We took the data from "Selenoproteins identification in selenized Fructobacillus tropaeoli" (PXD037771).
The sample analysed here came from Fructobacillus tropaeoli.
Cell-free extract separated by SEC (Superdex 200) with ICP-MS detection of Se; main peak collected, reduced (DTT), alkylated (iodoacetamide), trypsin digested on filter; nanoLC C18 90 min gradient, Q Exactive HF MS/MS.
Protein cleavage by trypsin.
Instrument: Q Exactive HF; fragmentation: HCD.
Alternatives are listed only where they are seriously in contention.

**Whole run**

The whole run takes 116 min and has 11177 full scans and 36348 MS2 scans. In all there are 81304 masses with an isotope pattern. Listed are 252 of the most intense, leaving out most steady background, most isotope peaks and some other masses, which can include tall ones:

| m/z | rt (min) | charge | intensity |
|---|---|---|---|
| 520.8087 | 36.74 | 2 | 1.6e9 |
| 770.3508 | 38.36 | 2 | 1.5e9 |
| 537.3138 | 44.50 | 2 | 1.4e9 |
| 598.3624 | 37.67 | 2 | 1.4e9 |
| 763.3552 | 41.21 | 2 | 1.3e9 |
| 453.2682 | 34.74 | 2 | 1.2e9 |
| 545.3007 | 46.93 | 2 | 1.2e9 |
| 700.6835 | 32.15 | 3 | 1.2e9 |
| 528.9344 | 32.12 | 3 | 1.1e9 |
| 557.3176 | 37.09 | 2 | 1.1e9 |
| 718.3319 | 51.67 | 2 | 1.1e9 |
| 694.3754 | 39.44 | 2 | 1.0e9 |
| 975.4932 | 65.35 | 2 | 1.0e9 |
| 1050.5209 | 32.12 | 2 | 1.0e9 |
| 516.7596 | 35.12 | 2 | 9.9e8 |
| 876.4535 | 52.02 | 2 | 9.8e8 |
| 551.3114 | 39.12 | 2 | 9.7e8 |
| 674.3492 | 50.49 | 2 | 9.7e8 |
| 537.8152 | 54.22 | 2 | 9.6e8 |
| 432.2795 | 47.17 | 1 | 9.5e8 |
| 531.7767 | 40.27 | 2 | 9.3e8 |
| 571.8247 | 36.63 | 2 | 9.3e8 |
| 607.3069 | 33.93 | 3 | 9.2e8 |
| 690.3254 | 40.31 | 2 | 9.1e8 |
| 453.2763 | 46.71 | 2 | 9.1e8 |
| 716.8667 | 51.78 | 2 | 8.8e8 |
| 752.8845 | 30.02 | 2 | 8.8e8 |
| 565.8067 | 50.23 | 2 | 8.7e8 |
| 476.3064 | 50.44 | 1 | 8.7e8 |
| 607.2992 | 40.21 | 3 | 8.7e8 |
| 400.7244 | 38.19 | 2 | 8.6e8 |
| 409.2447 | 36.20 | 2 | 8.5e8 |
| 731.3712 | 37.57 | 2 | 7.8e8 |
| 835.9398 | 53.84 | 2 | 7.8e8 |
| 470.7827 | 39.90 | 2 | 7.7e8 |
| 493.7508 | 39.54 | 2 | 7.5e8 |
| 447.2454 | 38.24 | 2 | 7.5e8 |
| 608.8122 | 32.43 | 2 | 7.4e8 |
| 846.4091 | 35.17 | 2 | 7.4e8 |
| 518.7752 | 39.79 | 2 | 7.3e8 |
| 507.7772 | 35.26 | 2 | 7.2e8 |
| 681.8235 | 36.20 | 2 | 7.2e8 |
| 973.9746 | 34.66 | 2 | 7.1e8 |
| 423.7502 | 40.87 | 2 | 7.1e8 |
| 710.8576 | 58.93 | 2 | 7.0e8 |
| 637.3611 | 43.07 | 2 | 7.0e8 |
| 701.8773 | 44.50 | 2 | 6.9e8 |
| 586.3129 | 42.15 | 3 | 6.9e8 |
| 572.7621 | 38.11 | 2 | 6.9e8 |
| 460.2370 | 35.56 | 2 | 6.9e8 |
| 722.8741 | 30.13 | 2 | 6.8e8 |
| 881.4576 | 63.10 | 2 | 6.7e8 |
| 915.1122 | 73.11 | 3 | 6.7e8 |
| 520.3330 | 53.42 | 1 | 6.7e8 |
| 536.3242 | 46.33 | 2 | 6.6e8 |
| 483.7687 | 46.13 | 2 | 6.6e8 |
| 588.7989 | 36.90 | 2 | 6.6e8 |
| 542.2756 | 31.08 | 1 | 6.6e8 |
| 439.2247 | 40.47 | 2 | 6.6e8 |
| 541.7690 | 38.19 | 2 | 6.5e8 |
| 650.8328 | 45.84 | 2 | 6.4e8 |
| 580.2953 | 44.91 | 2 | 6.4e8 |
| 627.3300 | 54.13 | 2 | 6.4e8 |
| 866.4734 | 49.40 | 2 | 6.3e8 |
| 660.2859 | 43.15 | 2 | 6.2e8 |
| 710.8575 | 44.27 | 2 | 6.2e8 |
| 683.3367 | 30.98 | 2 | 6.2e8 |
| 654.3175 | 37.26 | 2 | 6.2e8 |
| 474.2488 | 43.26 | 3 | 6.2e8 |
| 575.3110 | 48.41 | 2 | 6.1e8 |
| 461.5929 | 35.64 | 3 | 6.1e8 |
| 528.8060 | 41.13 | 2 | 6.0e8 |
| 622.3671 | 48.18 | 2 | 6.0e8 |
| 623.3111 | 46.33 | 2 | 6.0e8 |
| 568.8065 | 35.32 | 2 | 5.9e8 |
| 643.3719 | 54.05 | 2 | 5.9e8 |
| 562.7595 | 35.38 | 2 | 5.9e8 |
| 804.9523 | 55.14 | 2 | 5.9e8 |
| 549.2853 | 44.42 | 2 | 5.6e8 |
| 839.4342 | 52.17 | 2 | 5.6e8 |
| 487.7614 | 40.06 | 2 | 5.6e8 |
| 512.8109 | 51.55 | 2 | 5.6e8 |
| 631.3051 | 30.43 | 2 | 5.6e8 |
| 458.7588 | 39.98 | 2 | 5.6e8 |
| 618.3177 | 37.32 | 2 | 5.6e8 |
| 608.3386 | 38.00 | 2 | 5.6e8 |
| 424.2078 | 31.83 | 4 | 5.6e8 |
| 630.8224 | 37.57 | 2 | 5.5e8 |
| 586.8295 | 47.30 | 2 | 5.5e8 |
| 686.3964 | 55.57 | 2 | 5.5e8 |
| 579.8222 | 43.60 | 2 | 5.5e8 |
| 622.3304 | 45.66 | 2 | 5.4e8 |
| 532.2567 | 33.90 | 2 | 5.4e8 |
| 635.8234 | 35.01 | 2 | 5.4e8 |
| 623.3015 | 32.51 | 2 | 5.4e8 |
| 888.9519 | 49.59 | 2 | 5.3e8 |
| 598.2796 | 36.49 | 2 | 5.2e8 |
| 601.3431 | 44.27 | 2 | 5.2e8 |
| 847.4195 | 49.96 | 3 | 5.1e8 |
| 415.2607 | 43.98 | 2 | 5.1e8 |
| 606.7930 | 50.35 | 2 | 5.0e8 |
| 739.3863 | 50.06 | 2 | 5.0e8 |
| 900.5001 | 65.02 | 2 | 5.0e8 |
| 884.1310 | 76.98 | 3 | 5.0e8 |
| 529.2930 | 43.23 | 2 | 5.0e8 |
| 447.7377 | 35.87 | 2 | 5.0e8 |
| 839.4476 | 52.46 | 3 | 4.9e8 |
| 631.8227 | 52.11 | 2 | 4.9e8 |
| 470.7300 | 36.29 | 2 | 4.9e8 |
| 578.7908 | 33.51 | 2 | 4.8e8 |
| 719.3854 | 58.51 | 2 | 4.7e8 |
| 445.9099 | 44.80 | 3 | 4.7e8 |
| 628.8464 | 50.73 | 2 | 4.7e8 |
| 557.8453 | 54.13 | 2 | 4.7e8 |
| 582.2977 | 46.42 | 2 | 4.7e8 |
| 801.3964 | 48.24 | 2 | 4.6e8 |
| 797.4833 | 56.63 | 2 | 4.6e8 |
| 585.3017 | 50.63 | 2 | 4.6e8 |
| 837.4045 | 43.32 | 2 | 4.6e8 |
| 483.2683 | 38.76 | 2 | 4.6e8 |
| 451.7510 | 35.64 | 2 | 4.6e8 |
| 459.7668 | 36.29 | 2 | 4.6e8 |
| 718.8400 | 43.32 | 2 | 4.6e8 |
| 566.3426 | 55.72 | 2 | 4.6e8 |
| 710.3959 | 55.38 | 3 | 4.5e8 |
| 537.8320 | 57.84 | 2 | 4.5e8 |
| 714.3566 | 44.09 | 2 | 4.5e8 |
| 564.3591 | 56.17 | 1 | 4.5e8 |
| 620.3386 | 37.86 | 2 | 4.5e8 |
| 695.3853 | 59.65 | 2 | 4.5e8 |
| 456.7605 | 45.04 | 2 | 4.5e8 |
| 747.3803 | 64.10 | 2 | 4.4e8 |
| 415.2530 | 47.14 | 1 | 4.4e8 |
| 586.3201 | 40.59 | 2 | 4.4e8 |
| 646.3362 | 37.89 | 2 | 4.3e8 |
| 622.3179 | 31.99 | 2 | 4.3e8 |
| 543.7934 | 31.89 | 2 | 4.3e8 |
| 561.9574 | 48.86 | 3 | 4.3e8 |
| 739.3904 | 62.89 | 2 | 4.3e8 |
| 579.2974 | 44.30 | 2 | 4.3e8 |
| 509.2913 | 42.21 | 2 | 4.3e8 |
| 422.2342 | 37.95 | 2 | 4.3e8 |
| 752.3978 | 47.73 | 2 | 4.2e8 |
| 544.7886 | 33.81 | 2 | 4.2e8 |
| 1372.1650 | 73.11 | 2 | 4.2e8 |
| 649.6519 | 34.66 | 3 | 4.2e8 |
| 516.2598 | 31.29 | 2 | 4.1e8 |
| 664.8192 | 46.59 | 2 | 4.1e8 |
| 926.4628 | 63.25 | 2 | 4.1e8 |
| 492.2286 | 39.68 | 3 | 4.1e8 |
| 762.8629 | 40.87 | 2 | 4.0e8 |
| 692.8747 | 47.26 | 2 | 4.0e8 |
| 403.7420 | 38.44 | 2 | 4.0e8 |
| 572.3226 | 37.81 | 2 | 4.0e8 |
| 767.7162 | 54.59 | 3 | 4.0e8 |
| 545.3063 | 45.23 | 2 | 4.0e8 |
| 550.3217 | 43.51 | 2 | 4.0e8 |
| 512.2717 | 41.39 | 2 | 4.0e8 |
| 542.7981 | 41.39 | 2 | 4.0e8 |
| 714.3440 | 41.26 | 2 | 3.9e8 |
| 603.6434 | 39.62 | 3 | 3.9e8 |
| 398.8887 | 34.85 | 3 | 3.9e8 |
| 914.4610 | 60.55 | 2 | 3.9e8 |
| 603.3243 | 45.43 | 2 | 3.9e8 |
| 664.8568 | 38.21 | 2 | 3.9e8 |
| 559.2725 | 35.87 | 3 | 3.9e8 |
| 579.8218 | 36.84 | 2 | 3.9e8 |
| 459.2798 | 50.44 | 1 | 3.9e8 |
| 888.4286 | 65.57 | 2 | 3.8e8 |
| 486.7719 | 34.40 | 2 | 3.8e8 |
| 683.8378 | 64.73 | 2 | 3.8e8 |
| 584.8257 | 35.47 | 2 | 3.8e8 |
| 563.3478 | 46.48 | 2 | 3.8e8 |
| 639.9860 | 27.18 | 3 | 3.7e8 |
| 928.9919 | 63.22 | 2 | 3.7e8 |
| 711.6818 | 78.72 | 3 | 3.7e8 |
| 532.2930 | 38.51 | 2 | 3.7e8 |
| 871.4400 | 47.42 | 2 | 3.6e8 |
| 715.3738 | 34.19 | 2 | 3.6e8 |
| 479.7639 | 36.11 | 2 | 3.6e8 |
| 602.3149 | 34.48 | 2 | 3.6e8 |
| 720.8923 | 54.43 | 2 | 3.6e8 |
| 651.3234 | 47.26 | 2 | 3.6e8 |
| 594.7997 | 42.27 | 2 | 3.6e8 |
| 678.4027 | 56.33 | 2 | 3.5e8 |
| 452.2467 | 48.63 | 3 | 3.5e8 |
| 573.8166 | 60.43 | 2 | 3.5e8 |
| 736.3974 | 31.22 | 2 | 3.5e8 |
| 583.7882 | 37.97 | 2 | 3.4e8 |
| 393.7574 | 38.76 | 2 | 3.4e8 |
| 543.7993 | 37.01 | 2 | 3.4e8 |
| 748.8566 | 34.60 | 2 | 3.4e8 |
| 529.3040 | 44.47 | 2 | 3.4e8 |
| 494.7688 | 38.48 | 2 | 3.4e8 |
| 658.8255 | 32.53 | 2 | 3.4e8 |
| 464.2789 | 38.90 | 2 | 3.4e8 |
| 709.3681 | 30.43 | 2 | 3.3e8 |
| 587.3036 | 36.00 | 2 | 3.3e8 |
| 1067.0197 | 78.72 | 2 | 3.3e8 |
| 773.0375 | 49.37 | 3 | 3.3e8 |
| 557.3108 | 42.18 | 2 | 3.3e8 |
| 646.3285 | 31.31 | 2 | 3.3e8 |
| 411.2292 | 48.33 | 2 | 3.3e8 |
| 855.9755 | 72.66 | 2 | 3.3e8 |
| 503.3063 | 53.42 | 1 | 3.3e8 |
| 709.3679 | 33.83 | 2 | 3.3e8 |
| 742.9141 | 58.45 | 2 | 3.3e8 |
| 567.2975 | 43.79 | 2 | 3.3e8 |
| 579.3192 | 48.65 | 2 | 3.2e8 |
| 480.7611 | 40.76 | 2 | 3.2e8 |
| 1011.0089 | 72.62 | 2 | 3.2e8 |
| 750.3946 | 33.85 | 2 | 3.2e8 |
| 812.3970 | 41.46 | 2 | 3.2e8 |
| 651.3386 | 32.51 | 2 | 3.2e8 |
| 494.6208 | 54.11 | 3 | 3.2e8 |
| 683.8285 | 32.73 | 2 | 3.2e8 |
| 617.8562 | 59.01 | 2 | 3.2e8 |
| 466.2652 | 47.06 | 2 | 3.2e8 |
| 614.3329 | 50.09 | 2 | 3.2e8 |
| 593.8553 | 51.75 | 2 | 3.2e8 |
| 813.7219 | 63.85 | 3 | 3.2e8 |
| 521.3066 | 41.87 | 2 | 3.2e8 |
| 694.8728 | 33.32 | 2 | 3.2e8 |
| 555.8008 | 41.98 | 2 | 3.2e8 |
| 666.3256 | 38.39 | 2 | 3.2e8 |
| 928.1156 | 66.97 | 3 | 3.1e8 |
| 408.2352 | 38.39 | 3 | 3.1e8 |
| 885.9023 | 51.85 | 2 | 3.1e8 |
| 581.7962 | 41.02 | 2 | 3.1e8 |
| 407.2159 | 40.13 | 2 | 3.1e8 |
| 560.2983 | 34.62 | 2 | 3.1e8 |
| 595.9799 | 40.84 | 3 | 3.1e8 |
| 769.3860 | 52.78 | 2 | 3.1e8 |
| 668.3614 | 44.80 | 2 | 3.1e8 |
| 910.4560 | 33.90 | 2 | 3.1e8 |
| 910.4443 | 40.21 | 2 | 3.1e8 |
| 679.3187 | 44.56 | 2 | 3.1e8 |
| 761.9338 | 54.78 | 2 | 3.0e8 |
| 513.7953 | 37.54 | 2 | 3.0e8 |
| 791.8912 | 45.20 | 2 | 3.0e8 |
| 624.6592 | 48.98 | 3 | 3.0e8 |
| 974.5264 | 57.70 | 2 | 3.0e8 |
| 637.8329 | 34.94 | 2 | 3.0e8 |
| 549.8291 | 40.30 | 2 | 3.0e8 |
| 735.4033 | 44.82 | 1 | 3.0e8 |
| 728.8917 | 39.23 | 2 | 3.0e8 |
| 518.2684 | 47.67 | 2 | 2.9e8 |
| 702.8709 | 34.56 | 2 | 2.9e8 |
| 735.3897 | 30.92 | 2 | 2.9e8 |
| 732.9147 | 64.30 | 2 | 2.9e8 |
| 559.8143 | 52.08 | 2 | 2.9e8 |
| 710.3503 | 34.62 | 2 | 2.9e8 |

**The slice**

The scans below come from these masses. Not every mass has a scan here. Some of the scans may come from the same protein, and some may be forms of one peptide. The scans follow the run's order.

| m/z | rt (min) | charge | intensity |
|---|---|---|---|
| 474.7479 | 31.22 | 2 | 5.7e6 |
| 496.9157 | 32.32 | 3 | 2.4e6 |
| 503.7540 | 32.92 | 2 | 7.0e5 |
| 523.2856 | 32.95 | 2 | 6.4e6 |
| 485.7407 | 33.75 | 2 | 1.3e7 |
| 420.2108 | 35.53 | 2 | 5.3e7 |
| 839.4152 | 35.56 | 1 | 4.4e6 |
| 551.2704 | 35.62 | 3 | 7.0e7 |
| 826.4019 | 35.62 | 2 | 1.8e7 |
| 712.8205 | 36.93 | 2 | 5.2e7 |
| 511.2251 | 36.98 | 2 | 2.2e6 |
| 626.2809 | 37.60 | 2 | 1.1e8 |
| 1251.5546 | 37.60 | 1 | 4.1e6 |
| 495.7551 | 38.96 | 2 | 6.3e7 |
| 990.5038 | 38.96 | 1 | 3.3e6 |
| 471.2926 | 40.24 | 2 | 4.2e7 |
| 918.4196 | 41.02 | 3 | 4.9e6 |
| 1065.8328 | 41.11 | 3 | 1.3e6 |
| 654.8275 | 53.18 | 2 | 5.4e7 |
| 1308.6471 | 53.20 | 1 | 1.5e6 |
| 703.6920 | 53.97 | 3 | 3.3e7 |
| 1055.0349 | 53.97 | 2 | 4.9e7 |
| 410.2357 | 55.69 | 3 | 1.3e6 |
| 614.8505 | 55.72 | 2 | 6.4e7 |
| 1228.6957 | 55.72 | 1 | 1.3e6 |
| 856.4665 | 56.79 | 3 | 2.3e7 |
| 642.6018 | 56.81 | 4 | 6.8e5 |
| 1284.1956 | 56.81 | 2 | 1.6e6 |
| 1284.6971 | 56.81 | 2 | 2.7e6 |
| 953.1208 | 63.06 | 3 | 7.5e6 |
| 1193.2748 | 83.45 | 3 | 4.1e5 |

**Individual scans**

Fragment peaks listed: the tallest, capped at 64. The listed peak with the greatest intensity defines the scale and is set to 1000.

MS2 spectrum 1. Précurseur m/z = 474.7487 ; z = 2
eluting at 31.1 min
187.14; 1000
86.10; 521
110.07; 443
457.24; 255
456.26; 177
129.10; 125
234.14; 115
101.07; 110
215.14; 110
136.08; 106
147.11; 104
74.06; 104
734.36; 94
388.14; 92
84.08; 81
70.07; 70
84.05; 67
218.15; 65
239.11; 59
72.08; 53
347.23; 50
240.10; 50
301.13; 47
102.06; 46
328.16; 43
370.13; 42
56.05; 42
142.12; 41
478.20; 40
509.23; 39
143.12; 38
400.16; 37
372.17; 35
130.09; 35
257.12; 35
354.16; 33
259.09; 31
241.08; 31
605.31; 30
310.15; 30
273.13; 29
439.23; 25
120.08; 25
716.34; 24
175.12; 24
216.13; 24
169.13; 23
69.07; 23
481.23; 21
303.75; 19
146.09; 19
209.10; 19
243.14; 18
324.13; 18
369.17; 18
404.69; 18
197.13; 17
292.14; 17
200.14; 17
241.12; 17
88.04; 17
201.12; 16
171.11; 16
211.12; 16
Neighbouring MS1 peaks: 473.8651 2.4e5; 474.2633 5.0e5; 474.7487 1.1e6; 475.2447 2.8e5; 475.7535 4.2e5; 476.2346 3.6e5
Fragment annotation: y1 +K (147.11); y2 +S (234.14); y3 +I (347.23); y5 +EE (605.31); y6 +E (734.36); b2 +TI (215.14); y1-H2O (129.10); y1-NH3 (130.09); y2-H2O (216.13); y6-H2O (716.34); b2-H2O (197.13); a1 (74.06); a2 (187.14); int(IS) (201.12); int(EE-H2O) (241.08); int(IE) (243.14); int(EE) (259.09); int(EEE-H2O) (370.13); int(EEE) (388.14); imm E-H2O (84.05); imm K-NH3 (84.08); imm L/I (86.10); imm E (102.06)
Peptide call: TIEEEISK
Estimated probability: 99%
From: Ribonucleoside-diphosphate reductase (FTRO_0060910, A0A3F3H4H7)

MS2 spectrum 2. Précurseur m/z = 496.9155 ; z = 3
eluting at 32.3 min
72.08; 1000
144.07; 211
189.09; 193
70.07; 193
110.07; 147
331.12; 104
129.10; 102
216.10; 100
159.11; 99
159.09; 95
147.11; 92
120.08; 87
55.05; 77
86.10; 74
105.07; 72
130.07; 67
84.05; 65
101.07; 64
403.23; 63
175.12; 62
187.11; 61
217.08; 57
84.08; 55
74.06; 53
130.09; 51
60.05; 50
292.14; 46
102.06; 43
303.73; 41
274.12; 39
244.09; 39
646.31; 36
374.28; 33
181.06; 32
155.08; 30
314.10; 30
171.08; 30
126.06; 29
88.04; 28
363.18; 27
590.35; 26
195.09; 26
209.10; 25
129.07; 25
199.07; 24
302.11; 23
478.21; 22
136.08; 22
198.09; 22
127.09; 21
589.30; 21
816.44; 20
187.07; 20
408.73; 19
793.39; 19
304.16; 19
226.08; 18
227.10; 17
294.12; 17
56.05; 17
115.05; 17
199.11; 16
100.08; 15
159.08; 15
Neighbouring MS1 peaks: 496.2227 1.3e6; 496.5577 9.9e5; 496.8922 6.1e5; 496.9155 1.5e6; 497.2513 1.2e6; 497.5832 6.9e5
Fragment annotation: y1 +K (147.11); y1++ (74.06); y3 +KV (374.28); y5 +TD (590.35); y7 +PE (816.44); y7++ (408.73); b2 +VS (187.11); y1-H2O (129.10); y1-NH3 (130.09); a2 (159.11); int(GP-CO) (127.09); int(GP) (155.08); int(TD-CO) (189.09); int(SQ-H2O) (198.09); int(TD-H2O) (199.07); int(PE-CO) (199.11); int(SQ) (216.10); int(TD) (217.08); int(PE) (227.10); int(QD) (244.09); int(DW-CO) (274.12); int(DW) (302.11); int(SQD) (331.12); imm S (60.05); imm P (70.07); imm V (72.08); imm E-H2O (84.05); imm K-NH3 (84.08); imm D (88.04); imm Q (101.07); imm E (102.06); imm W (159.09)
Peptide call: VSQDWGPETDKVK
Estimated probability: 35%
From: Ribonucleoside-diphosphate reductase (FTRO_0060910, A0A3F3H4H7), if the peptide is right

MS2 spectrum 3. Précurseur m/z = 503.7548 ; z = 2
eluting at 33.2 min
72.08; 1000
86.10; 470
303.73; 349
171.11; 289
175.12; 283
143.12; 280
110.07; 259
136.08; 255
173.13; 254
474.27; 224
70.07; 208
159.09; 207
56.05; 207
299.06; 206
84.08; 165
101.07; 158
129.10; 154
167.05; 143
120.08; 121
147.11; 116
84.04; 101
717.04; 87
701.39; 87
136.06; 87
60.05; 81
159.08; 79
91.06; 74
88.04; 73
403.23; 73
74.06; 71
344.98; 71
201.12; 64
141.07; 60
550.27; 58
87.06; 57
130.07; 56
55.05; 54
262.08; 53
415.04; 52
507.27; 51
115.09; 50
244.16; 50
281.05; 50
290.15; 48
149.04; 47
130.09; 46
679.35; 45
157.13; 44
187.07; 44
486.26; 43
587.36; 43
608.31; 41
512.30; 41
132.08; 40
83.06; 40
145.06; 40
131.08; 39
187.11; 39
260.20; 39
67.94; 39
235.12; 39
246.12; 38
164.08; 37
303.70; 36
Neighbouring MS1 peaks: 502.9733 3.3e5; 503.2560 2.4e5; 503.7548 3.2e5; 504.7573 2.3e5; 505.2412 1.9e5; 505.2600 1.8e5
Fragment annotation: y1 +R (175.12); y2 +D (290.15); y3 +L (403.23); y4 +A (474.27); y5 +I (587.36); y6 +N (701.39); b2 +AS (159.08); b2-H2O (141.07); a2 (131.08); imm S (60.05); imm L/I (86.10); imm N (87.06); imm D (88.04)
Peptide call: ASM(ox)NIALDR
Estimated probability: 99%
From: Ribonucleoside-diphosphate reductase (FTRO_0060910, A0A3F3H4H7)

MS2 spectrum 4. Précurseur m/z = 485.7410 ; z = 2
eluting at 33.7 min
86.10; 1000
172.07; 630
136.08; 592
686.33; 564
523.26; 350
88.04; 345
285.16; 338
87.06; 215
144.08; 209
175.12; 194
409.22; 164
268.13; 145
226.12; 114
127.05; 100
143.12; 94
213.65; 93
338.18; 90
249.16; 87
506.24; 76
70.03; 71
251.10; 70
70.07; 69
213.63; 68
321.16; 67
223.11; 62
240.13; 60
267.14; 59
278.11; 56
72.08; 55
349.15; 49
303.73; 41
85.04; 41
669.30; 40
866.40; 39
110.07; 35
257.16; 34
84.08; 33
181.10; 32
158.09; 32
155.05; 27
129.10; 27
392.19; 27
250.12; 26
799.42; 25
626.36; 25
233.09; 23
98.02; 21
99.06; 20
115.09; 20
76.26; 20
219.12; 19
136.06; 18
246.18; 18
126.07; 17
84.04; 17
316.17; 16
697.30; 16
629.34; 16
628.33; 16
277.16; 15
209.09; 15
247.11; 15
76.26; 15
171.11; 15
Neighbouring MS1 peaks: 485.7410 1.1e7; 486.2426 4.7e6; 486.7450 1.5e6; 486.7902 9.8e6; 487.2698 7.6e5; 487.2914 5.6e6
Fragment annotation: y1 +R (175.12); y2 +Y (338.18); y3 +A (409.22); y4 +N (523.26); y5 +Y (686.33); b2 +NG (172.07); b3 +L (285.16); y1-NH3 (158.09); y2-NH3 (321.16); y3-NH3 (392.19); y4-NH3 (506.24); y5-NH3 (669.30); b2-NH3 (155.05); b3-H2O (267.14); b3-NH3 (268.13); a1 (87.06); a2 (144.08); a3 (257.16); int(GL-CO) (143.12); int(GL) (171.11); int(LY-CO) (249.16); int(YN-CO) (250.12); int(LY) (277.16); int(YN) (278.11); int(YNA) (349.15); imm L/I (86.10); imm Y (136.08)
Peptide call: NGLYNAYR
Estimated probability: 99%
From: Ribonucleoside-diphosphate reductase (FTRO_0060910, A0A3F3H4H7)

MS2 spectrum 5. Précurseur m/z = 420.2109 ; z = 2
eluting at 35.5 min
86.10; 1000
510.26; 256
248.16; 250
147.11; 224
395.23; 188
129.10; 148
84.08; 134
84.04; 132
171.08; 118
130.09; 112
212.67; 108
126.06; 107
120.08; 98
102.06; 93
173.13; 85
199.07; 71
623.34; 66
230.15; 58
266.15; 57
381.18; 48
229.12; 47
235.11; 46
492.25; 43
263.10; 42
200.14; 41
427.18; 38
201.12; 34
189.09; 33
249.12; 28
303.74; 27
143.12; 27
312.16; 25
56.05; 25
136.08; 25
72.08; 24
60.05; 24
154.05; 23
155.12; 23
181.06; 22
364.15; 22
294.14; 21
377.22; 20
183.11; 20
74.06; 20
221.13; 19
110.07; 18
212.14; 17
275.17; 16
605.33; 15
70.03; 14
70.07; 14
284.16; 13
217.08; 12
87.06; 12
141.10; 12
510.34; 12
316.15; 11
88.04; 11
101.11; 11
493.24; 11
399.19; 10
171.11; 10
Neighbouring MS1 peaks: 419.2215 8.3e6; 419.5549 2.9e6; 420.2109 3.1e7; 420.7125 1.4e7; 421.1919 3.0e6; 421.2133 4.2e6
Fragment annotation: y1 +K (147.11); y2 +T (248.16); y3 +F (395.23); y4 +D (510.26); y5 +L (623.34); b2 +ES (217.08); y1-H2O (129.10); y1-NH3 (130.09); y2-H2O (230.15); y3-H2O (377.22); y4-H2O (492.25); y5-H2O (605.33); b2-H2O (199.07); b3-H2O (312.16); b4-H2O (427.18); a1 (102.06); a2 (189.09); int(SL-CO) (173.13); int(SL-H2O) (183.11); int(SL) (201.12); int(FT-CO) (221.13); int(LD) (229.12); int(DF-CO) (235.11); int(FT) (249.12); int(DF) (263.10); int(SLD) (316.15); int(DFT) (364.15); imm S (60.05); imm T (74.06); imm E-H2O (84.04); imm K-NH3 (84.08); imm L/I (86.10); imm D (88.04); imm K (101.11); imm F (120.08)
Peptide call: ESLDFTK
Estimated probability: 98%
From: Ribonucleoside-diphosphate reductase (FTRO_0060910, A0A3F3H4H7)

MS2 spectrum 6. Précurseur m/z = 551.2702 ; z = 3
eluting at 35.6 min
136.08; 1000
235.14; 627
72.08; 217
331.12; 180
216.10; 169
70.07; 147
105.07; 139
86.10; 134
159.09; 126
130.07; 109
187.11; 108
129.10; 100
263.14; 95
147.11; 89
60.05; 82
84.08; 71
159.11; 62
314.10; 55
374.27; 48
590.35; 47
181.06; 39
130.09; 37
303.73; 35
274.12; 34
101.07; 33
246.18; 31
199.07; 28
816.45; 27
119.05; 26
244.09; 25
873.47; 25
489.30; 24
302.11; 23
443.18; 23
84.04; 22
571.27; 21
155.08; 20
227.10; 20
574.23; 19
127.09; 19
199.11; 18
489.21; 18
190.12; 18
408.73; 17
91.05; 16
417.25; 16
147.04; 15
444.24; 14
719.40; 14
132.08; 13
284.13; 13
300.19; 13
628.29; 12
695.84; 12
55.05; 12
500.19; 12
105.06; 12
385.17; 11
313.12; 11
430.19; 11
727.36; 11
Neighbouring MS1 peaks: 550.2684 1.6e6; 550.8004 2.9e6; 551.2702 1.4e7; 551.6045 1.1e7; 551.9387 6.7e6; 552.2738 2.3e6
Fragment annotation: y1 +K (147.11); y2 +V (246.18); y3 +K (374.27); y4 +D (489.30); y5 +T (590.35); y6 +E (719.40); y7 +P (816.45); y7++ (408.73); y8 +G (873.47); b2 +YV (263.14); y1-H2O (129.10); y1-NH3 (130.09); a2 (235.14); int(GP-CO) (127.09); int(GP) (155.08); int(VS-CO) (159.11); int(VS) (187.11); int(PE-CO) (199.11); int(SQ) (216.10); int(PE) (227.10); int(QD) (244.09); int(DW-CO) (274.12); int(GPE) (284.13); int(DW) (302.11); int(SQD-H2O) (313.12); int(SQD) (331.12); int(GPET) (385.17); int(PETD) (443.18); int(TDKV) (444.24); int(PETDK) (571.27); imm S (60.05); imm P (70.07); imm V (72.08); imm E-H2O (84.04); imm K-NH3 (84.08); imm Q (101.07); imm Y (136.08); imm W (159.09)
Peptide call: YVSQDWGPETDKVK
Estimated probability: 99%
From: Ribonucleoside-diphosphate reductase (FTRO_0060910, A0A3F3H4H7)

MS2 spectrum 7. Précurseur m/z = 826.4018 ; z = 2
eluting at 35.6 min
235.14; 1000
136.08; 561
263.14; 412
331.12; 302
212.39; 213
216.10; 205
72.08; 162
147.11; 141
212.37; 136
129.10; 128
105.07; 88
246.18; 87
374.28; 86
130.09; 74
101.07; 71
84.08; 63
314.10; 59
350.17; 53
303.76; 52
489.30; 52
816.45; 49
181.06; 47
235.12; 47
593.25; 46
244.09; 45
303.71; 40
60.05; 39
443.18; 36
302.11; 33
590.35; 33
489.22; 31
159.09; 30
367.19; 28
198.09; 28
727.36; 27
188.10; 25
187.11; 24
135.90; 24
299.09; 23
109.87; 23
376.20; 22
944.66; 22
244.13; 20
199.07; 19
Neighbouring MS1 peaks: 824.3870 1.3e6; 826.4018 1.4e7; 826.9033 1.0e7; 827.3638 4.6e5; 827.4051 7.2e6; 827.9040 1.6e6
Same neutral mass as scan 6, in a different charge state and at about the same time. Recurring here: scan 6's b2, y1, y2, y3, y4, y5 and y7.
Fragment annotation: y1 +K (147.11); y2 +V (246.18); y3 +K (374.28); y4 +D (489.30); y5 +T (590.35); y7 +PE (816.45); b2 +YV (263.14); b3 +S (350.17); b5 +QD (593.25); y1-H2O (129.10); y1-NH3 (130.09); a2 (235.14); int(VS) (187.11); int(SQ-CO) (188.10); int(SQ-H2O) (198.09); int(SQ) (216.10); int(QD) (244.09); int(DK) (244.13); int(DW) (302.11); int(SQD) (331.12); imm S (60.05); imm V (72.08); imm K-NH3 (84.08); imm Q (101.07); imm Y (136.08); imm W (159.09)
Peptide call: YVSQDWGPETDKVK
Estimated probability: 99%
From: Ribonucleoside-diphosphate reductase (FTRO_0060910, A0A3F3H4H7)

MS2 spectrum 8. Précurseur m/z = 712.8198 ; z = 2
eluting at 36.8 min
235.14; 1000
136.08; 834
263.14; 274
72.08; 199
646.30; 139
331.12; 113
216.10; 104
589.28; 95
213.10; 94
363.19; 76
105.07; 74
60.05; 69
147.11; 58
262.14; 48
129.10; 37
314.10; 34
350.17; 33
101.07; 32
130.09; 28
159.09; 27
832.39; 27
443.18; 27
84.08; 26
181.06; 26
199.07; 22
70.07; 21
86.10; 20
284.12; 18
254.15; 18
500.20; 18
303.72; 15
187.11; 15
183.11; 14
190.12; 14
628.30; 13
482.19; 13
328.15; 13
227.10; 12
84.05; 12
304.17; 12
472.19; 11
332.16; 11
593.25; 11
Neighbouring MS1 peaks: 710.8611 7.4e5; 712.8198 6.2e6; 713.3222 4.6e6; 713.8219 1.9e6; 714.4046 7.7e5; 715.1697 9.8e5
Compared with scan 6, this peptide measures about 227.16 Da lighter. Recurring here: that scan's b2 and y1. Moved by the same mass: scan 6's y4 to 262.14 (y2 here), y5 to 363.19 (y3 here), y7 to 589.28 (y5 here), y8 to 646.30 (y6 here).
Fragment annotation: y1 +K (147.11); y2 +D (262.14); y3 +T (363.19); y5 +PE (589.28); y6 +G (646.30); y7 +W (832.39); b2 +YV (263.14); b3 +S (350.17); b5 +QD (593.25); y1-H2O (129.10); y1-NH3 (130.09); y6-H2O (628.30); b3-H2O (332.16); a2 (235.14); int(VS) (187.11); int(SQ) (216.10); int(PE) (227.10); int(GPE) (284.12); int(PET) (328.15); int(SQD) (331.12); int(PETD) (443.18); imm S (60.05); imm P (70.07); imm V (72.08); imm E-H2O (84.05); imm K-NH3 (84.08); imm Q (101.07); imm Y (136.08); imm W (159.09)
Peptide call: YVSQDWGPETDK
Estimated probability: 99%
From: Ribonucleoside-diphosphate reductase (FTRO_0060910, A0A3F3H4H7)

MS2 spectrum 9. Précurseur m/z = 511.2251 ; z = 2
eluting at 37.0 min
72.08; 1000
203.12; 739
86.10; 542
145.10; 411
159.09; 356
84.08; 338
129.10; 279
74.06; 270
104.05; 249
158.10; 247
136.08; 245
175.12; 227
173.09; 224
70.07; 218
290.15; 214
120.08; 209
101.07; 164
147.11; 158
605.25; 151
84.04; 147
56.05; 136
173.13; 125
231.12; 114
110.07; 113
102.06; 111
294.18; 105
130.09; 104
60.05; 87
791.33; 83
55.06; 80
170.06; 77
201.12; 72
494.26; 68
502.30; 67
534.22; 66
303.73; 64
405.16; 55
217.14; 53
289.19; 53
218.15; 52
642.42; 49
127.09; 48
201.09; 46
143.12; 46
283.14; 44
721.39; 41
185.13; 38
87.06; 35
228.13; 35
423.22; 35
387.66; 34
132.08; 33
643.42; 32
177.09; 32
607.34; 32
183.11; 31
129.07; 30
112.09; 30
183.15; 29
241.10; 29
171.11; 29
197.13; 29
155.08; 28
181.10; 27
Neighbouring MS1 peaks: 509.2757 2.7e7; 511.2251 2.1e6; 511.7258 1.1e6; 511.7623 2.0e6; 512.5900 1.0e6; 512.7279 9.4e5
Fragment annotation: y1 +R (175.12); y2 +D (290.15); y4 +ED (534.22); y5 +A (605.25); y6 +W (791.33); b2 +MV (231.12); y6-NH3++ (387.66); a2 (203.12); imm V (72.08); imm E-H2O (84.04); imm E (102.06); imm M (104.05); imm R-NH3 (112.09); imm W (159.09)
Peptide call: MVWAEDDR
Estimated probability: 99%
From: Dihydrofolate reductase (folA, A0A3F3GZL6)
Probably co-isolated: TAENLAEFK, charge 2, m/z 511.76; its peaks: y1 (147.11); b2 (173.09); y2 (294.18); y3 (423.22); y4 (494.26); y5 (607.34); y6 (721.39)

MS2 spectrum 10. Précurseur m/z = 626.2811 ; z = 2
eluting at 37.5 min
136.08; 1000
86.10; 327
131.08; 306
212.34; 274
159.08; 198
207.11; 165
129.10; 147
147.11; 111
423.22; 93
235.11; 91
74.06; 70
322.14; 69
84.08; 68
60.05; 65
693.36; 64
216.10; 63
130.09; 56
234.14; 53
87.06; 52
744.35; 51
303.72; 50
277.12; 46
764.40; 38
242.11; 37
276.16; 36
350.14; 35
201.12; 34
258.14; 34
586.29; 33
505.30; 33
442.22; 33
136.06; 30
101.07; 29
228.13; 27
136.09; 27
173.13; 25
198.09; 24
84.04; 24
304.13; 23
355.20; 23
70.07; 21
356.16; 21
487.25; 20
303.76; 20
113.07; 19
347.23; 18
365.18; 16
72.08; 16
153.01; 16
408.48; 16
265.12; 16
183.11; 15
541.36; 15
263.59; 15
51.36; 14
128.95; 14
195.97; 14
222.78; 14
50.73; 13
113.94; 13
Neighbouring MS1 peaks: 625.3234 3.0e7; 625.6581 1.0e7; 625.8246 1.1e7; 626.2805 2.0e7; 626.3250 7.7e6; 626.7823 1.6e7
Fragment annotation: y1 +K (147.11); y2 +E (276.16); y3 +F (423.22); y4 +Y (586.29); y6 +GT (744.35); b2 +SA (159.08); b3 +Y (322.14); y1-H2O (129.10); y1-NH3 (130.09); y2-H2O (258.14); b3-H2O (304.13); a1 (60.05); a2 (131.08); int(AY-CO) (207.11); int(AY) (235.11); int(TY) (265.12); int(FE) (277.12); int(YAD) (350.14); imm T (74.06); imm E-H2O (84.04); imm K-NH3 (84.08); imm Y (136.08)
Peptide call: SAYADGTYFEK
Estimated probability: 99%
From: Ribonucleoside-diphosphate reductase (FTRO_0060910, A0A3F3H4H7)

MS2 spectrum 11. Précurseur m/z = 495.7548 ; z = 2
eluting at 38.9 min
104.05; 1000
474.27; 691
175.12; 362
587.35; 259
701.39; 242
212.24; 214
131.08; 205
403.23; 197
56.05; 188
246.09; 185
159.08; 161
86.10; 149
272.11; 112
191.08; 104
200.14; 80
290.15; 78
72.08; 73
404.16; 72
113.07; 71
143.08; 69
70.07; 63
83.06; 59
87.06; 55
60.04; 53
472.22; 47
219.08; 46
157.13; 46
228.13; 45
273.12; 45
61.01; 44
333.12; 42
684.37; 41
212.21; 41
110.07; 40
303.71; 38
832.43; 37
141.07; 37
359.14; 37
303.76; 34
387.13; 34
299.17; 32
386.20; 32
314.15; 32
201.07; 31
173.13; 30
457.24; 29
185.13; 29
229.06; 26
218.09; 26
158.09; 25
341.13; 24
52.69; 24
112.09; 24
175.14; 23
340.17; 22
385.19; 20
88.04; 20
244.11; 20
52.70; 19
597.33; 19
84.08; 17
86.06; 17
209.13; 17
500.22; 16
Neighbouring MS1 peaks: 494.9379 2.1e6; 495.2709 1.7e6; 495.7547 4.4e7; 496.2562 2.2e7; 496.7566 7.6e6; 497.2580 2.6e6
Relative to scan 3, this peptide measures about 16.00 Da lighter. Shared peaks include scan 3's b2, y1, y2, y3, y4, y5 and y6.
Fragment annotation: y1 +R (175.12); y2 +D (290.15); y3 +L (403.23); y4 +A (474.27); y5 +I (587.35); y6 +N (701.39); y7 +M (832.43); b2 +AS (159.08); b4 +MN (404.16); y1-NH3 (158.09); y2-NH3 (273.12); y3-NH3 (386.20); y4-NH3 (457.24); y6-NH3 (684.37); b2-H2O (141.07); b3-H2O (272.11); b4-NH3 (387.13); b5-NH3 (500.22); a2 (131.08); int(IA-CO) (157.13); int(IA) (185.13); int(SM-CO) (191.08); int(NI-CO) (200.14); int(SM-H2O) (201.07); int(MN-CO) (218.09); int(SM) (219.08); int(NI) (228.13); int(MN) (246.09); int(NIA) (299.17); int(SMN) (333.12); imm S (60.04); imm L/I (86.10); imm N (87.06); imm D (88.04); imm M (104.05); imm R-NH3 (112.09)
Peptide call: ASMNIALDR
Estimated probability: 99%
From: Ribonucleoside-diphosphate reductase (FTRO_0060910, A0A3F3H4H7)

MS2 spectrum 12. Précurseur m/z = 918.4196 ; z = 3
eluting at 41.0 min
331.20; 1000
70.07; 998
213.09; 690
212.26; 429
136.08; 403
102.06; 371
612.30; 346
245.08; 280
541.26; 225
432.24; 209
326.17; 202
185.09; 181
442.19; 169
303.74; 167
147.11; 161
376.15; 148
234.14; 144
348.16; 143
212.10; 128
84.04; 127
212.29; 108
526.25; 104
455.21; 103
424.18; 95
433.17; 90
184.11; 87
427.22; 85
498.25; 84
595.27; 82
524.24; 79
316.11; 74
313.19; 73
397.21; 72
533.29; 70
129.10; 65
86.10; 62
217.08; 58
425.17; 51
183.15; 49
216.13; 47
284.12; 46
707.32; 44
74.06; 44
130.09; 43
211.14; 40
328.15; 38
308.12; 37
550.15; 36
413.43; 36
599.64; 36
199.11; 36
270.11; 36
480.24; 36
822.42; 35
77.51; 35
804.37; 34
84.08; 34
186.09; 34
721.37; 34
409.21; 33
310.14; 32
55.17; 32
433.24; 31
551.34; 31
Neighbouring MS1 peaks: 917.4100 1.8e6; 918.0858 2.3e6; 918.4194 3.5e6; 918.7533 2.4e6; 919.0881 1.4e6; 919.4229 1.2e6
Fragment annotation: y1 +K (147.11); y1++ (74.06); y2 +S (234.14); y3 +P (331.20); y4 +T (432.24); y5 +T (533.29); y7 +ST (721.37); b2 +NP (212.10); b4 +TE (442.19); b5 +V (541.26); b6 +A (612.30); y1-H2O (129.10); y1-NH3 (130.09); y2-H2O (216.13); y3-H2O (313.19); b4-H2O (424.18); b4-NH3 (425.17); b5-NH3 (524.24); b6-NH3 (595.27); a2 (184.11); int(PI-CO) (183.15); int(PS) (185.09); int(PT) (199.11); int(PI) (211.14); int(PD) (213.09); int(DE-CO) (217.08); int(DE) (245.08); int(APD) (284.12); int(YGS) (308.12); int(PTE-H2O) (310.14); int(DEA) (316.11); int(PID) (326.17); int(PTE) (328.15); int(PDY) (376.15); int(EVAP) (397.21); int(PTEV) (427.22); int(PDYG) (433.17); int(PIDE) (455.21); int(PTEVA) (498.25); int(PIDEA) (526.25); imm P (70.07); imm E-H2O (84.04); imm K-NH3 (84.08); imm L/I (86.10); imm E (102.06); imm Y (136.08)
Peptide call: NPTEVAPIDEAPDYGSSSNSSTTTPSK isolated at M+1
Estimated probability: 90%
From: Phage major tail protein, TP901-1 family (FTRO_0130150, A0A3F3HIE0)

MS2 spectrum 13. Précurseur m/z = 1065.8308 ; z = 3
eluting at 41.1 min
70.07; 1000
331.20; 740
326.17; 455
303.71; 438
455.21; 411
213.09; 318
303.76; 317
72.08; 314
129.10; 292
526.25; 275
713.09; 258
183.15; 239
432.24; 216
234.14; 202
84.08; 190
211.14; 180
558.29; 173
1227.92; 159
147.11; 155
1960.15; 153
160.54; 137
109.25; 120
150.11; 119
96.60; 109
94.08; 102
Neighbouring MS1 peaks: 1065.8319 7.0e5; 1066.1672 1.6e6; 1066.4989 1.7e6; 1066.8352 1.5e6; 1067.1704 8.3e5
Fragment annotation: y1 +K (147.11); y2 +S (234.14); y3 +P (331.20); y4 +T (432.24); b5 (558.29); y1-H2O (129.10); int(PID) (326.17); int(PIDE) (455.21); int(PIDEA) (526.25); imm P (70.07); imm V (72.08); imm K-NH3 (84.08)
Peptide call: DTVKNPTEVAPIDEAPDYGSSSNSSTTTPSK
Estimated probability: 60%
From: Phage major tail protein, TP901-1 family (FTRO_0130150, A0A3F3HIE0), if the peptide is right

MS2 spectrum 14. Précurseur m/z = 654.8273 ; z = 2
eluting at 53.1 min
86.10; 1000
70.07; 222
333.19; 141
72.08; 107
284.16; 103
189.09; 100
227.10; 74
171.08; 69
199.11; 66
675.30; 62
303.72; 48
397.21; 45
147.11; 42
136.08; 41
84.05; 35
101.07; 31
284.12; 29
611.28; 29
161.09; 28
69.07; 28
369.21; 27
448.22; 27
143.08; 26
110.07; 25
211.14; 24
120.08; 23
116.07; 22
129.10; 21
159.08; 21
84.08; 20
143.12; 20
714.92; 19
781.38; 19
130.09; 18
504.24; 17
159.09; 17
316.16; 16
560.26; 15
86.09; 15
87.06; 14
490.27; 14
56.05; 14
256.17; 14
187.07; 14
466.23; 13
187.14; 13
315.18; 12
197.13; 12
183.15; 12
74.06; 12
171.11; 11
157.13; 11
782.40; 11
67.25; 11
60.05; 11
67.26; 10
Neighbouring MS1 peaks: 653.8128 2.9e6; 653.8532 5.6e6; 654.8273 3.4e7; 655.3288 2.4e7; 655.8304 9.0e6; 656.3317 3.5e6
Fragment annotation: y1 +K (147.11); y2 +W (333.19); y3 +D (448.22); y4 +Y (611.28); y6 +GL (781.38); y8++ +PE (504.24); b2 +ST (189.09); y1-H2O (129.10); y1-NH3 (130.09); y2-H2O (315.18); y2-NH3 (316.16); b2-H2O (171.08); b3-H2O (284.16); a1 (60.05); a2 (161.09); int(GL-CO) (143.12); int(EG-CO) (159.08); int(GL) (171.11); int(IP-CO) (183.15); int(EG) (187.07); int(PE-CO) (199.11); int(IP) (211.14); int(PE) (227.10); int(PEG) (284.12); int(IPEG) (397.21); imm P (70.07); imm T (74.06); imm E-H2O (84.05); imm K-NH3 (84.08); imm L/I (86.10); imm Y (136.08); imm W (159.09)
Peptide call: STIPEGLYDWK
Estimated probability: 99%
From: Ribonucleoside-diphosphate reductase (FTRO_0060910, A0A3F3H4H7)

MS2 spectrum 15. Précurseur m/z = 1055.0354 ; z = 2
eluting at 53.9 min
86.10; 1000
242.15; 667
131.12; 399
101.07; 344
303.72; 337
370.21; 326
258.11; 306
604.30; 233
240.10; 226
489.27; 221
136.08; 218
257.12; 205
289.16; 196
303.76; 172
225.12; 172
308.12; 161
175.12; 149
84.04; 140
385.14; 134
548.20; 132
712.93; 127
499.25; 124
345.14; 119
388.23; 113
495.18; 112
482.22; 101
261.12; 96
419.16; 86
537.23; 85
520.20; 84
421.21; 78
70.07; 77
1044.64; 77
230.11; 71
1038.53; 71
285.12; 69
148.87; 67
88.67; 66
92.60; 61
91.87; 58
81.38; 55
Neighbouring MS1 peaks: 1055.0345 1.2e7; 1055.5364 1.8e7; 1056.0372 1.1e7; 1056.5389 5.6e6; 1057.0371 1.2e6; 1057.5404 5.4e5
Fragment annotation: y1 +R (175.12); y2 +N (289.16); y3 +V (388.23); y4 +T (489.27); y5 +D (604.30); b2 +LQ (242.15); b3 +Q (370.21); b4 +E (499.25); b2-NH3 (225.12); b4-NH3 (482.22); int(QE-CO) (230.11); int(QE-H2O) (240.10); int(QQ) (257.12); int(QE) (258.11); int(YP) (261.12); int(SGY) (308.12); int(QES) (345.14); imm P (70.07); imm E-H2O (84.04); imm L/I (86.10); imm Q (101.07); imm Y (136.08)
Peptide call: LQQESGYPYIVNIDTVNR
Estimated probability: 90%
From: Ribonucleoside-diphosphate reductase (FTRO_0060910, A0A3F3H4H7)

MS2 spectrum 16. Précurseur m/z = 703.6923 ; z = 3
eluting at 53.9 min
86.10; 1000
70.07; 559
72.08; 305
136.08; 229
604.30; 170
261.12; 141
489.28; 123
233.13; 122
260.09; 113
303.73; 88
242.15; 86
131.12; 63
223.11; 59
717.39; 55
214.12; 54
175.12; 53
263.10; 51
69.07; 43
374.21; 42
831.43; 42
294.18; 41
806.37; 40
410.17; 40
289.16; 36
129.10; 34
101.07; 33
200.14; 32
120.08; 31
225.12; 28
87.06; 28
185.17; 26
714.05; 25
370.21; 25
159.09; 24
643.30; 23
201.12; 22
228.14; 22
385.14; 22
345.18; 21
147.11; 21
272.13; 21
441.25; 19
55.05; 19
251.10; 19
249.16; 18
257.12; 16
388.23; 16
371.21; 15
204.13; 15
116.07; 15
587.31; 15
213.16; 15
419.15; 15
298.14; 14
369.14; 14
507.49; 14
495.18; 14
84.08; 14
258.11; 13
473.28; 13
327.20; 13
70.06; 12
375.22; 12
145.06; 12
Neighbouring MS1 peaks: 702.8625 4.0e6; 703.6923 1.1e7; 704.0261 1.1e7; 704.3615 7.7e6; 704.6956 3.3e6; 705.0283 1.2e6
Same neutral mass as scan 15, in a different charge state and at about the same time. Shared peaks include scan 15's b2, b3, y1, y2, y3, y4 and y5.
Fragment annotation: y1 +R (175.12); y2 +N (289.16); y3 +V (388.23); y4 +T (489.28); y5 +D (604.30); y6 +I (717.39); y7 +N (831.43); b2 +LQ (242.15); b3 +Q (370.21); b6 +ESG (643.30); b7 +Y (806.37); y2-NH3 (272.13); y3-NH3 (371.21); b2-NH3 (225.12); int(SG) (145.06); int(IV-CO) (185.17); int(NI-CO) (200.14); int(TV) (201.12); int(IV) (213.16); int(VN) (214.12); int(NI) (228.14); int(YP-CO) (233.13); int(QQ) (257.12); int(QE) (258.11); int(YP) (261.12); int(IVN) (327.20); int(PYI) (374.21); imm P (70.07); imm V (72.08); imm L/I (86.10); imm N (87.06); imm Q (101.07); imm Y (136.08)
Peptide call: LQQESGYPYIVNIDTVNR
Estimated probability: 99%
From: Ribonucleoside-diphosphate reductase (FTRO_0060910, A0A3F3H4H7)

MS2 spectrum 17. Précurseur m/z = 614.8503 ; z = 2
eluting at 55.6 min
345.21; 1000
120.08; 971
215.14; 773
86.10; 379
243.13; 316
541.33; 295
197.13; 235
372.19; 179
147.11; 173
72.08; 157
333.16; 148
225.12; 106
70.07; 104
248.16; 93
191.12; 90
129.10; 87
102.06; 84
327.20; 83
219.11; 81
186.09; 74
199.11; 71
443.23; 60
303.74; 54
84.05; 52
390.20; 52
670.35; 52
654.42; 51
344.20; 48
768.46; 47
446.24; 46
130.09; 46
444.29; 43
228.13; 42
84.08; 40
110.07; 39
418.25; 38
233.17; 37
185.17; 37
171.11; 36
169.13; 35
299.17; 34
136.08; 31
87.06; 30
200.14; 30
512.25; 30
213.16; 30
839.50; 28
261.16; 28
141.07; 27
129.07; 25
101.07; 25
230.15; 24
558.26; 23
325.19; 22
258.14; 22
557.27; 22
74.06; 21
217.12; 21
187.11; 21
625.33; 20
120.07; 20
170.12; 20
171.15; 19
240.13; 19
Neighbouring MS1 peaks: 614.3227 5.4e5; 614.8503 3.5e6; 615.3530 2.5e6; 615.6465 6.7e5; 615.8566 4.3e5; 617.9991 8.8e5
Fragment annotation: y1 +K (147.11); y2 +T (248.16); y3 +P (345.21); y4 +V (444.29); y5 +P (541.33); y6 +L (654.42); y7 +N (768.46); y8 +A (839.50); b2 +EL (243.13); b3 +F (390.20); y1-H2O (129.10); y1-NH3 (130.09); y2-H2O (230.15); y3-H2O (327.20); b2-H2O (225.12); b3-H2O (372.19); b4-H2O (443.23); b5-H2O (557.27); b5-NH3 (558.26); b6-H2O (670.35); a1 (102.06); a2 (215.14); int(PV-CO) (169.13); int(PT-CO) (171.11); int(AN) (186.09); int(FA-CO) (191.12); int(PV) (197.13); int(PT) (199.11); int(NL-CO) (200.14); int(FA) (219.11); int(NL) (228.13); int(LF-CO) (233.17); int(LF) (261.16); int(ANL) (299.17); int(NLP) (325.19); int(FAN) (333.16); int(LFAN) (446.24); imm P (70.07); imm V (72.08); imm T (74.06); imm E-H2O (84.05); imm K-NH3 (84.08); imm L/I (86.10); imm N (87.06); imm F (120.08)
Peptide call: ELFANLPVPTK
Estimated probability: 99%
From: Ribonucleoside-diphosphate reductase (FTRO_0060910, A0A3F3H4H7)

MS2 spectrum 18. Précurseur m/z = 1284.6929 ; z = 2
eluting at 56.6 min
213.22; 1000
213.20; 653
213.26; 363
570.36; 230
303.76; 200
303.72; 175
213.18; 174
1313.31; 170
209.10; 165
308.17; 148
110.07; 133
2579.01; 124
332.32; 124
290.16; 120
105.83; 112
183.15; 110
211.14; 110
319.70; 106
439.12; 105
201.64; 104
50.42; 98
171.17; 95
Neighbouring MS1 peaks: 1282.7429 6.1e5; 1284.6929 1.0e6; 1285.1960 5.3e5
Fragment annotation: y5 (570.36); b2 +HA (209.10); b3 +V (308.17); b3-H2O (290.16); imm H (110.07)
Peptide call: HAVAPTGSISYVNNTTASLLPIVNK isolated at M+1
Estimated probability: 45%
Not ruled out: HAVAPTGSISYVN(deam)NTTASLLPIVNK (10%); HAVAPTGSISYVNN(deam)TTASLLPIVNK (5%)
Deamidation and a 13C precursor both add about 1 Da.
From: Ribonucleoside-diphosphate reductase (FTRO_0060910, A0A3F3H4H7), if the peptide is right

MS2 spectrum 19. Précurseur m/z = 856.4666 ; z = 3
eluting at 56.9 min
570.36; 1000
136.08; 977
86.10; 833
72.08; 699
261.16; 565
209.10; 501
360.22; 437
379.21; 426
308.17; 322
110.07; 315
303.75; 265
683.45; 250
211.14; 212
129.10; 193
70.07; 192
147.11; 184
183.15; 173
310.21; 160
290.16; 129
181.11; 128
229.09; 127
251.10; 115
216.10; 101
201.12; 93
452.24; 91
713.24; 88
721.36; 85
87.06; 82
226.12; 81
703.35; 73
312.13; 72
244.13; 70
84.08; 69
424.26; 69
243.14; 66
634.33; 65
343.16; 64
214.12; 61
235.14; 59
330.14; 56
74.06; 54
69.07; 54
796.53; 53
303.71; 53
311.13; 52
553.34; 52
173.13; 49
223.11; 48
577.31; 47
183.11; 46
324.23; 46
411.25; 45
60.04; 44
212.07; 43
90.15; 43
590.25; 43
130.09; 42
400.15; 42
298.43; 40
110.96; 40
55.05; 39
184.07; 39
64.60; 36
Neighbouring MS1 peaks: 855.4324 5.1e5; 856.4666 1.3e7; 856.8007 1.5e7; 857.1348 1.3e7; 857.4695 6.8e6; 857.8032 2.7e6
Fragment annotation: y1 +K (147.11); y1++ (74.06); y2 +N (261.16); y3 +V (360.22); y5 +PI (570.36); y6 +L (683.45); y7 +L (796.53); b2 +HA (209.10); b3 +V (308.17); b4 +A (379.21); b6 +PT (577.31); b7 +G (634.33); b8 +S (721.36); y1-H2O (129.10); y1-NH3 (130.09); y2-H2O (243.14); y2-NH3 (244.13); y5-NH3 (553.34); b3-H2O (290.16); b8-H2O (703.35); b10-H2O++ (452.24); a2 (181.11); int(SI-CO) (173.13); int(SI-H2O) (183.11); int(LP-CO) (183.15); int(SI) (201.12); int(LP) (211.14); int(VN) (214.12); int(NT) (216.10); int(SY-CO) (223.11); int(NN) (229.09); int(SY) (251.10); int(PIV) (310.21); int(NNT-H2O) (312.13); int(LLP) (324.23); int(NNT) (330.14); int(PIVN) (424.26); imm S (60.04); imm P (70.07); imm V (72.08); imm K-NH3 (84.08); imm L/I (86.10); imm N (87.06); imm H (110.07); imm Y (136.08)
Peptide call: HAVAPTGSISYVNNTTASLLPIVNK
Estimated probability: 99%
From: Ribonucleoside-diphosphate reductase (FTRO_0060910, A0A3F3H4H7)

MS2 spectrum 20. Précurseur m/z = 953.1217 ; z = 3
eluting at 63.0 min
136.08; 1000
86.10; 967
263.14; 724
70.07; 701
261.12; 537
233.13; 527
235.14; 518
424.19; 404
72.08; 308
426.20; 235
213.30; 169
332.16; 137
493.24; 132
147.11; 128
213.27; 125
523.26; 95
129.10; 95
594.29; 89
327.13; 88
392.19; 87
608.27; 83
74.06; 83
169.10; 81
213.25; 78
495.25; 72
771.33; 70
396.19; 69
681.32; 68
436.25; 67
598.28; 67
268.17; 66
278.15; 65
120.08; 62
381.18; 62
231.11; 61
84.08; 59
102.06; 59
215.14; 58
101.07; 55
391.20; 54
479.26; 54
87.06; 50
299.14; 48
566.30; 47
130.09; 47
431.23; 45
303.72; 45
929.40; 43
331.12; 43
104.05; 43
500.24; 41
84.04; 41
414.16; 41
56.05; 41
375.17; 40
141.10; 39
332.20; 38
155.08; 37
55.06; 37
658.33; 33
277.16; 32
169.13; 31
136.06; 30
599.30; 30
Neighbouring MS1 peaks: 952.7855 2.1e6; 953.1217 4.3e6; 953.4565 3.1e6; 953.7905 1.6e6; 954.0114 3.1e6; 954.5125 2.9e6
Fragment annotation: y1 +K (147.11); y1++ (74.06); y2 +M (278.15); y3 +N (392.19); y4 +T (493.24); y5 +D (608.27); y6 +Y (771.33); y8 +SA (929.40); b2 +VY (263.14); b3 +Y (426.20); b4 +P (523.26); b5 +A (594.29); y1-H2O (129.10); y1-NH3 (130.09); y2-NH3 (261.12); y3-NH3 (375.17); a2 (235.14); a5 (566.30); int(PA-CO) (141.10); int(PG) (155.08); int(PA) (169.10); int(TL) (215.14); int(PGL) (268.17); int(YY-CO) (299.14); int(YY) (327.13); int(SNE) (331.12); int(YPA) (332.16); int(YYP) (424.19); int(PAPGL) (436.25); int(PGLSNE) (598.28); int(PYYVSA) (681.32); imm P (70.07); imm V (72.08); imm E-H2O (84.04); imm K-NH3 (84.08); imm L/I (86.10); imm N (87.06); imm E (102.06); imm M (104.05); imm Y (136.08)
Peptide call: VYYPAPGLSNETLPYYVSAYDTNMK isolated at M+1
Estimated probability: 90%
From: Ribonucleoside-diphosphate reductase (FTRO_0060910, A0A3F3H4H7)

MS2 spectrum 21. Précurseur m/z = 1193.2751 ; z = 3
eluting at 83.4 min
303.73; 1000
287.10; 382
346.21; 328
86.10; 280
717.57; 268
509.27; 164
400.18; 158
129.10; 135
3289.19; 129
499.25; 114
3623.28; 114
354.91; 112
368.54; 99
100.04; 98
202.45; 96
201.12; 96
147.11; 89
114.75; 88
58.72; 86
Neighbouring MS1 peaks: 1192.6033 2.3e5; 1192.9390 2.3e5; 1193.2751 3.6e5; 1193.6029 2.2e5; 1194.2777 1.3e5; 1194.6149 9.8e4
Fragment annotation: y1 +K (147.11); y3 +AQ (346.21); y4 +Y (509.27); b3 +DGN (287.10); b4 +I (400.18); b5 +V (499.25); y1-H2O (129.10); imm L/I (86.10)
Peptide call: DGNIVSPGTLETTIDIEAIASDDLTNQVLAYAQK isolated at M+2
Estimated probability: 60%
From: Phage major tail protein, TP901-1 family (FTRO_0130150, A0A3F3HIE0), if the peptide is right

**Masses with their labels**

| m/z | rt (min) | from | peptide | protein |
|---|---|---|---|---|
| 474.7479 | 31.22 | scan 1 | TIEEEISK | Ribonucleoside-diphosphate reductase (A0A3F3H4H7) |
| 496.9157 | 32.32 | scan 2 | VSQDWGPETDKVK (only a guess) | Ribonucleoside-diphosphate reductase (A0A3F3H4H7), if the peptide is right |
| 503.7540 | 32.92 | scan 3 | ASM(ox)NIALDR | Ribonucleoside-diphosphate reductase (A0A3F3H4H7) |
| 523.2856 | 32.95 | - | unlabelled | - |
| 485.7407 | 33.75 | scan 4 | NGLYNAYR | Ribonucleoside-diphosphate reductase (A0A3F3H4H7) |
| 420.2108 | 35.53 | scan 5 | ESLDFTK | Ribonucleoside-diphosphate reductase (A0A3F3H4H7) |
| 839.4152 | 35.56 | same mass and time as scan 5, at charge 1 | ESLDFTK | Ribonucleoside-diphosphate reductase (A0A3F3H4H7) |
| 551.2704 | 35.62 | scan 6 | YVSQDWGPETDKVK | Ribonucleoside-diphosphate reductase (A0A3F3H4H7) |
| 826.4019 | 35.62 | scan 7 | YVSQDWGPETDKVK | Ribonucleoside-diphosphate reductase (A0A3F3H4H7) |
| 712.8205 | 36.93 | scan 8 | YVSQDWGPETDK | Ribonucleoside-diphosphate reductase (A0A3F3H4H7) |
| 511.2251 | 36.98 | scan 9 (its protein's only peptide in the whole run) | MVWAEDDR | folA (rests on one peptide) |
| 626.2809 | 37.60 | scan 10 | SAYADGTYFEK | Ribonucleoside-diphosphate reductase (A0A3F3H4H7) |
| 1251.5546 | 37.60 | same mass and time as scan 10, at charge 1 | SAYADGTYFEK | Ribonucleoside-diphosphate reductase (A0A3F3H4H7) |
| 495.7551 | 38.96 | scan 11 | ASMNIALDR | Ribonucleoside-diphosphate reductase (A0A3F3H4H7) |
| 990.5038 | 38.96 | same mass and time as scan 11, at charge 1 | ASMNIALDR | Ribonucleoside-diphosphate reductase (A0A3F3H4H7) |
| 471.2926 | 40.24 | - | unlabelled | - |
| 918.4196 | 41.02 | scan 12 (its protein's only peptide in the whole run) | NPTEVAPIDEAPDYGSSSNSSTTTPSK isolated at M+1 | Phage major tail protein, TP901-1 family (A0A3F3HIE0) (rests on one peptide) |
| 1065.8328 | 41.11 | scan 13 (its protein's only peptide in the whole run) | DTVKNPTEVAPIDEAPDYGSSSNSSTTTPSK (uncertain) | Phage major tail protein, TP901-1 family (A0A3F3HIE0), if the peptide is right (rests on one peptide) |
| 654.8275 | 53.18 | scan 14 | STIPEGLYDWK | Ribonucleoside-diphosphate reductase (A0A3F3H4H7) |
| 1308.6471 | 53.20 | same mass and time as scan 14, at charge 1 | STIPEGLYDWK | Ribonucleoside-diphosphate reductase (A0A3F3H4H7) |
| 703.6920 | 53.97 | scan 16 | LQQESGYPYIVNIDTVNR | Ribonucleoside-diphosphate reductase (A0A3F3H4H7) |
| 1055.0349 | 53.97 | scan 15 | LQQESGYPYIVNIDTVNR | Ribonucleoside-diphosphate reductase (A0A3F3H4H7) |
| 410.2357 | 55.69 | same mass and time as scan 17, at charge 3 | ELFANLPVPTK | Ribonucleoside-diphosphate reductase (A0A3F3H4H7) |
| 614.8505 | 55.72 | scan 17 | ELFANLPVPTK | Ribonucleoside-diphosphate reductase (A0A3F3H4H7) |
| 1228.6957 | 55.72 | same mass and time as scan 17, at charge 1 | ELFANLPVPTK | Ribonucleoside-diphosphate reductase (A0A3F3H4H7) |
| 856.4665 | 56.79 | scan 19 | HAVAPTGSISYVNNTTASLLPIVNK | Ribonucleoside-diphosphate reductase (A0A3F3H4H7) |
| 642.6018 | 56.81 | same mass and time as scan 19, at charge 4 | HAVAPTGSISYVNNTTASLLPIVNK | Ribonucleoside-diphosphate reductase (A0A3F3H4H7) |
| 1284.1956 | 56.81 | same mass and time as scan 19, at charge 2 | HAVAPTGSISYVNNTTASLLPIVNK | Ribonucleoside-diphosphate reductase (A0A3F3H4H7) |
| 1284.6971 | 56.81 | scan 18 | HAVAPTGSISYVNNTTASLLPIVNK isolated at M+1 (only a guess) | Ribonucleoside-diphosphate reductase (A0A3F3H4H7), if the peptide is right |
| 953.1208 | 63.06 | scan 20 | VYYPAPGLSNETLPYYVSAYDTNMK isolated at M+1 | Ribonucleoside-diphosphate reductase (A0A3F3H4H7) |
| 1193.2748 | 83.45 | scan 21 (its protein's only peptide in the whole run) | DGNIVSPGTLETTIDIEAIASDDLTNQVLAYAQK isolated at M+2 (uncertain) | Phage major tail protein, TP901-1 family (A0A3F3HIE0), if the peptide is right (rests on one peptide) |

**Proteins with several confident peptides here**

- Scans 1, 3, 4, 5, 6, 7, 8, 10, 11, 14, 15, 16, 17, 19 and 20: 12 peptides of Ribonucleoside-diphosphate reductase (FTRO_0060910, A0A3F3H4H7). These scans cover residues 345-370, 485-491, 504-512, 522-557, 570-602, 614-638 and 663-673 of its 723 residues. Scans 2 and 18 may belong here too.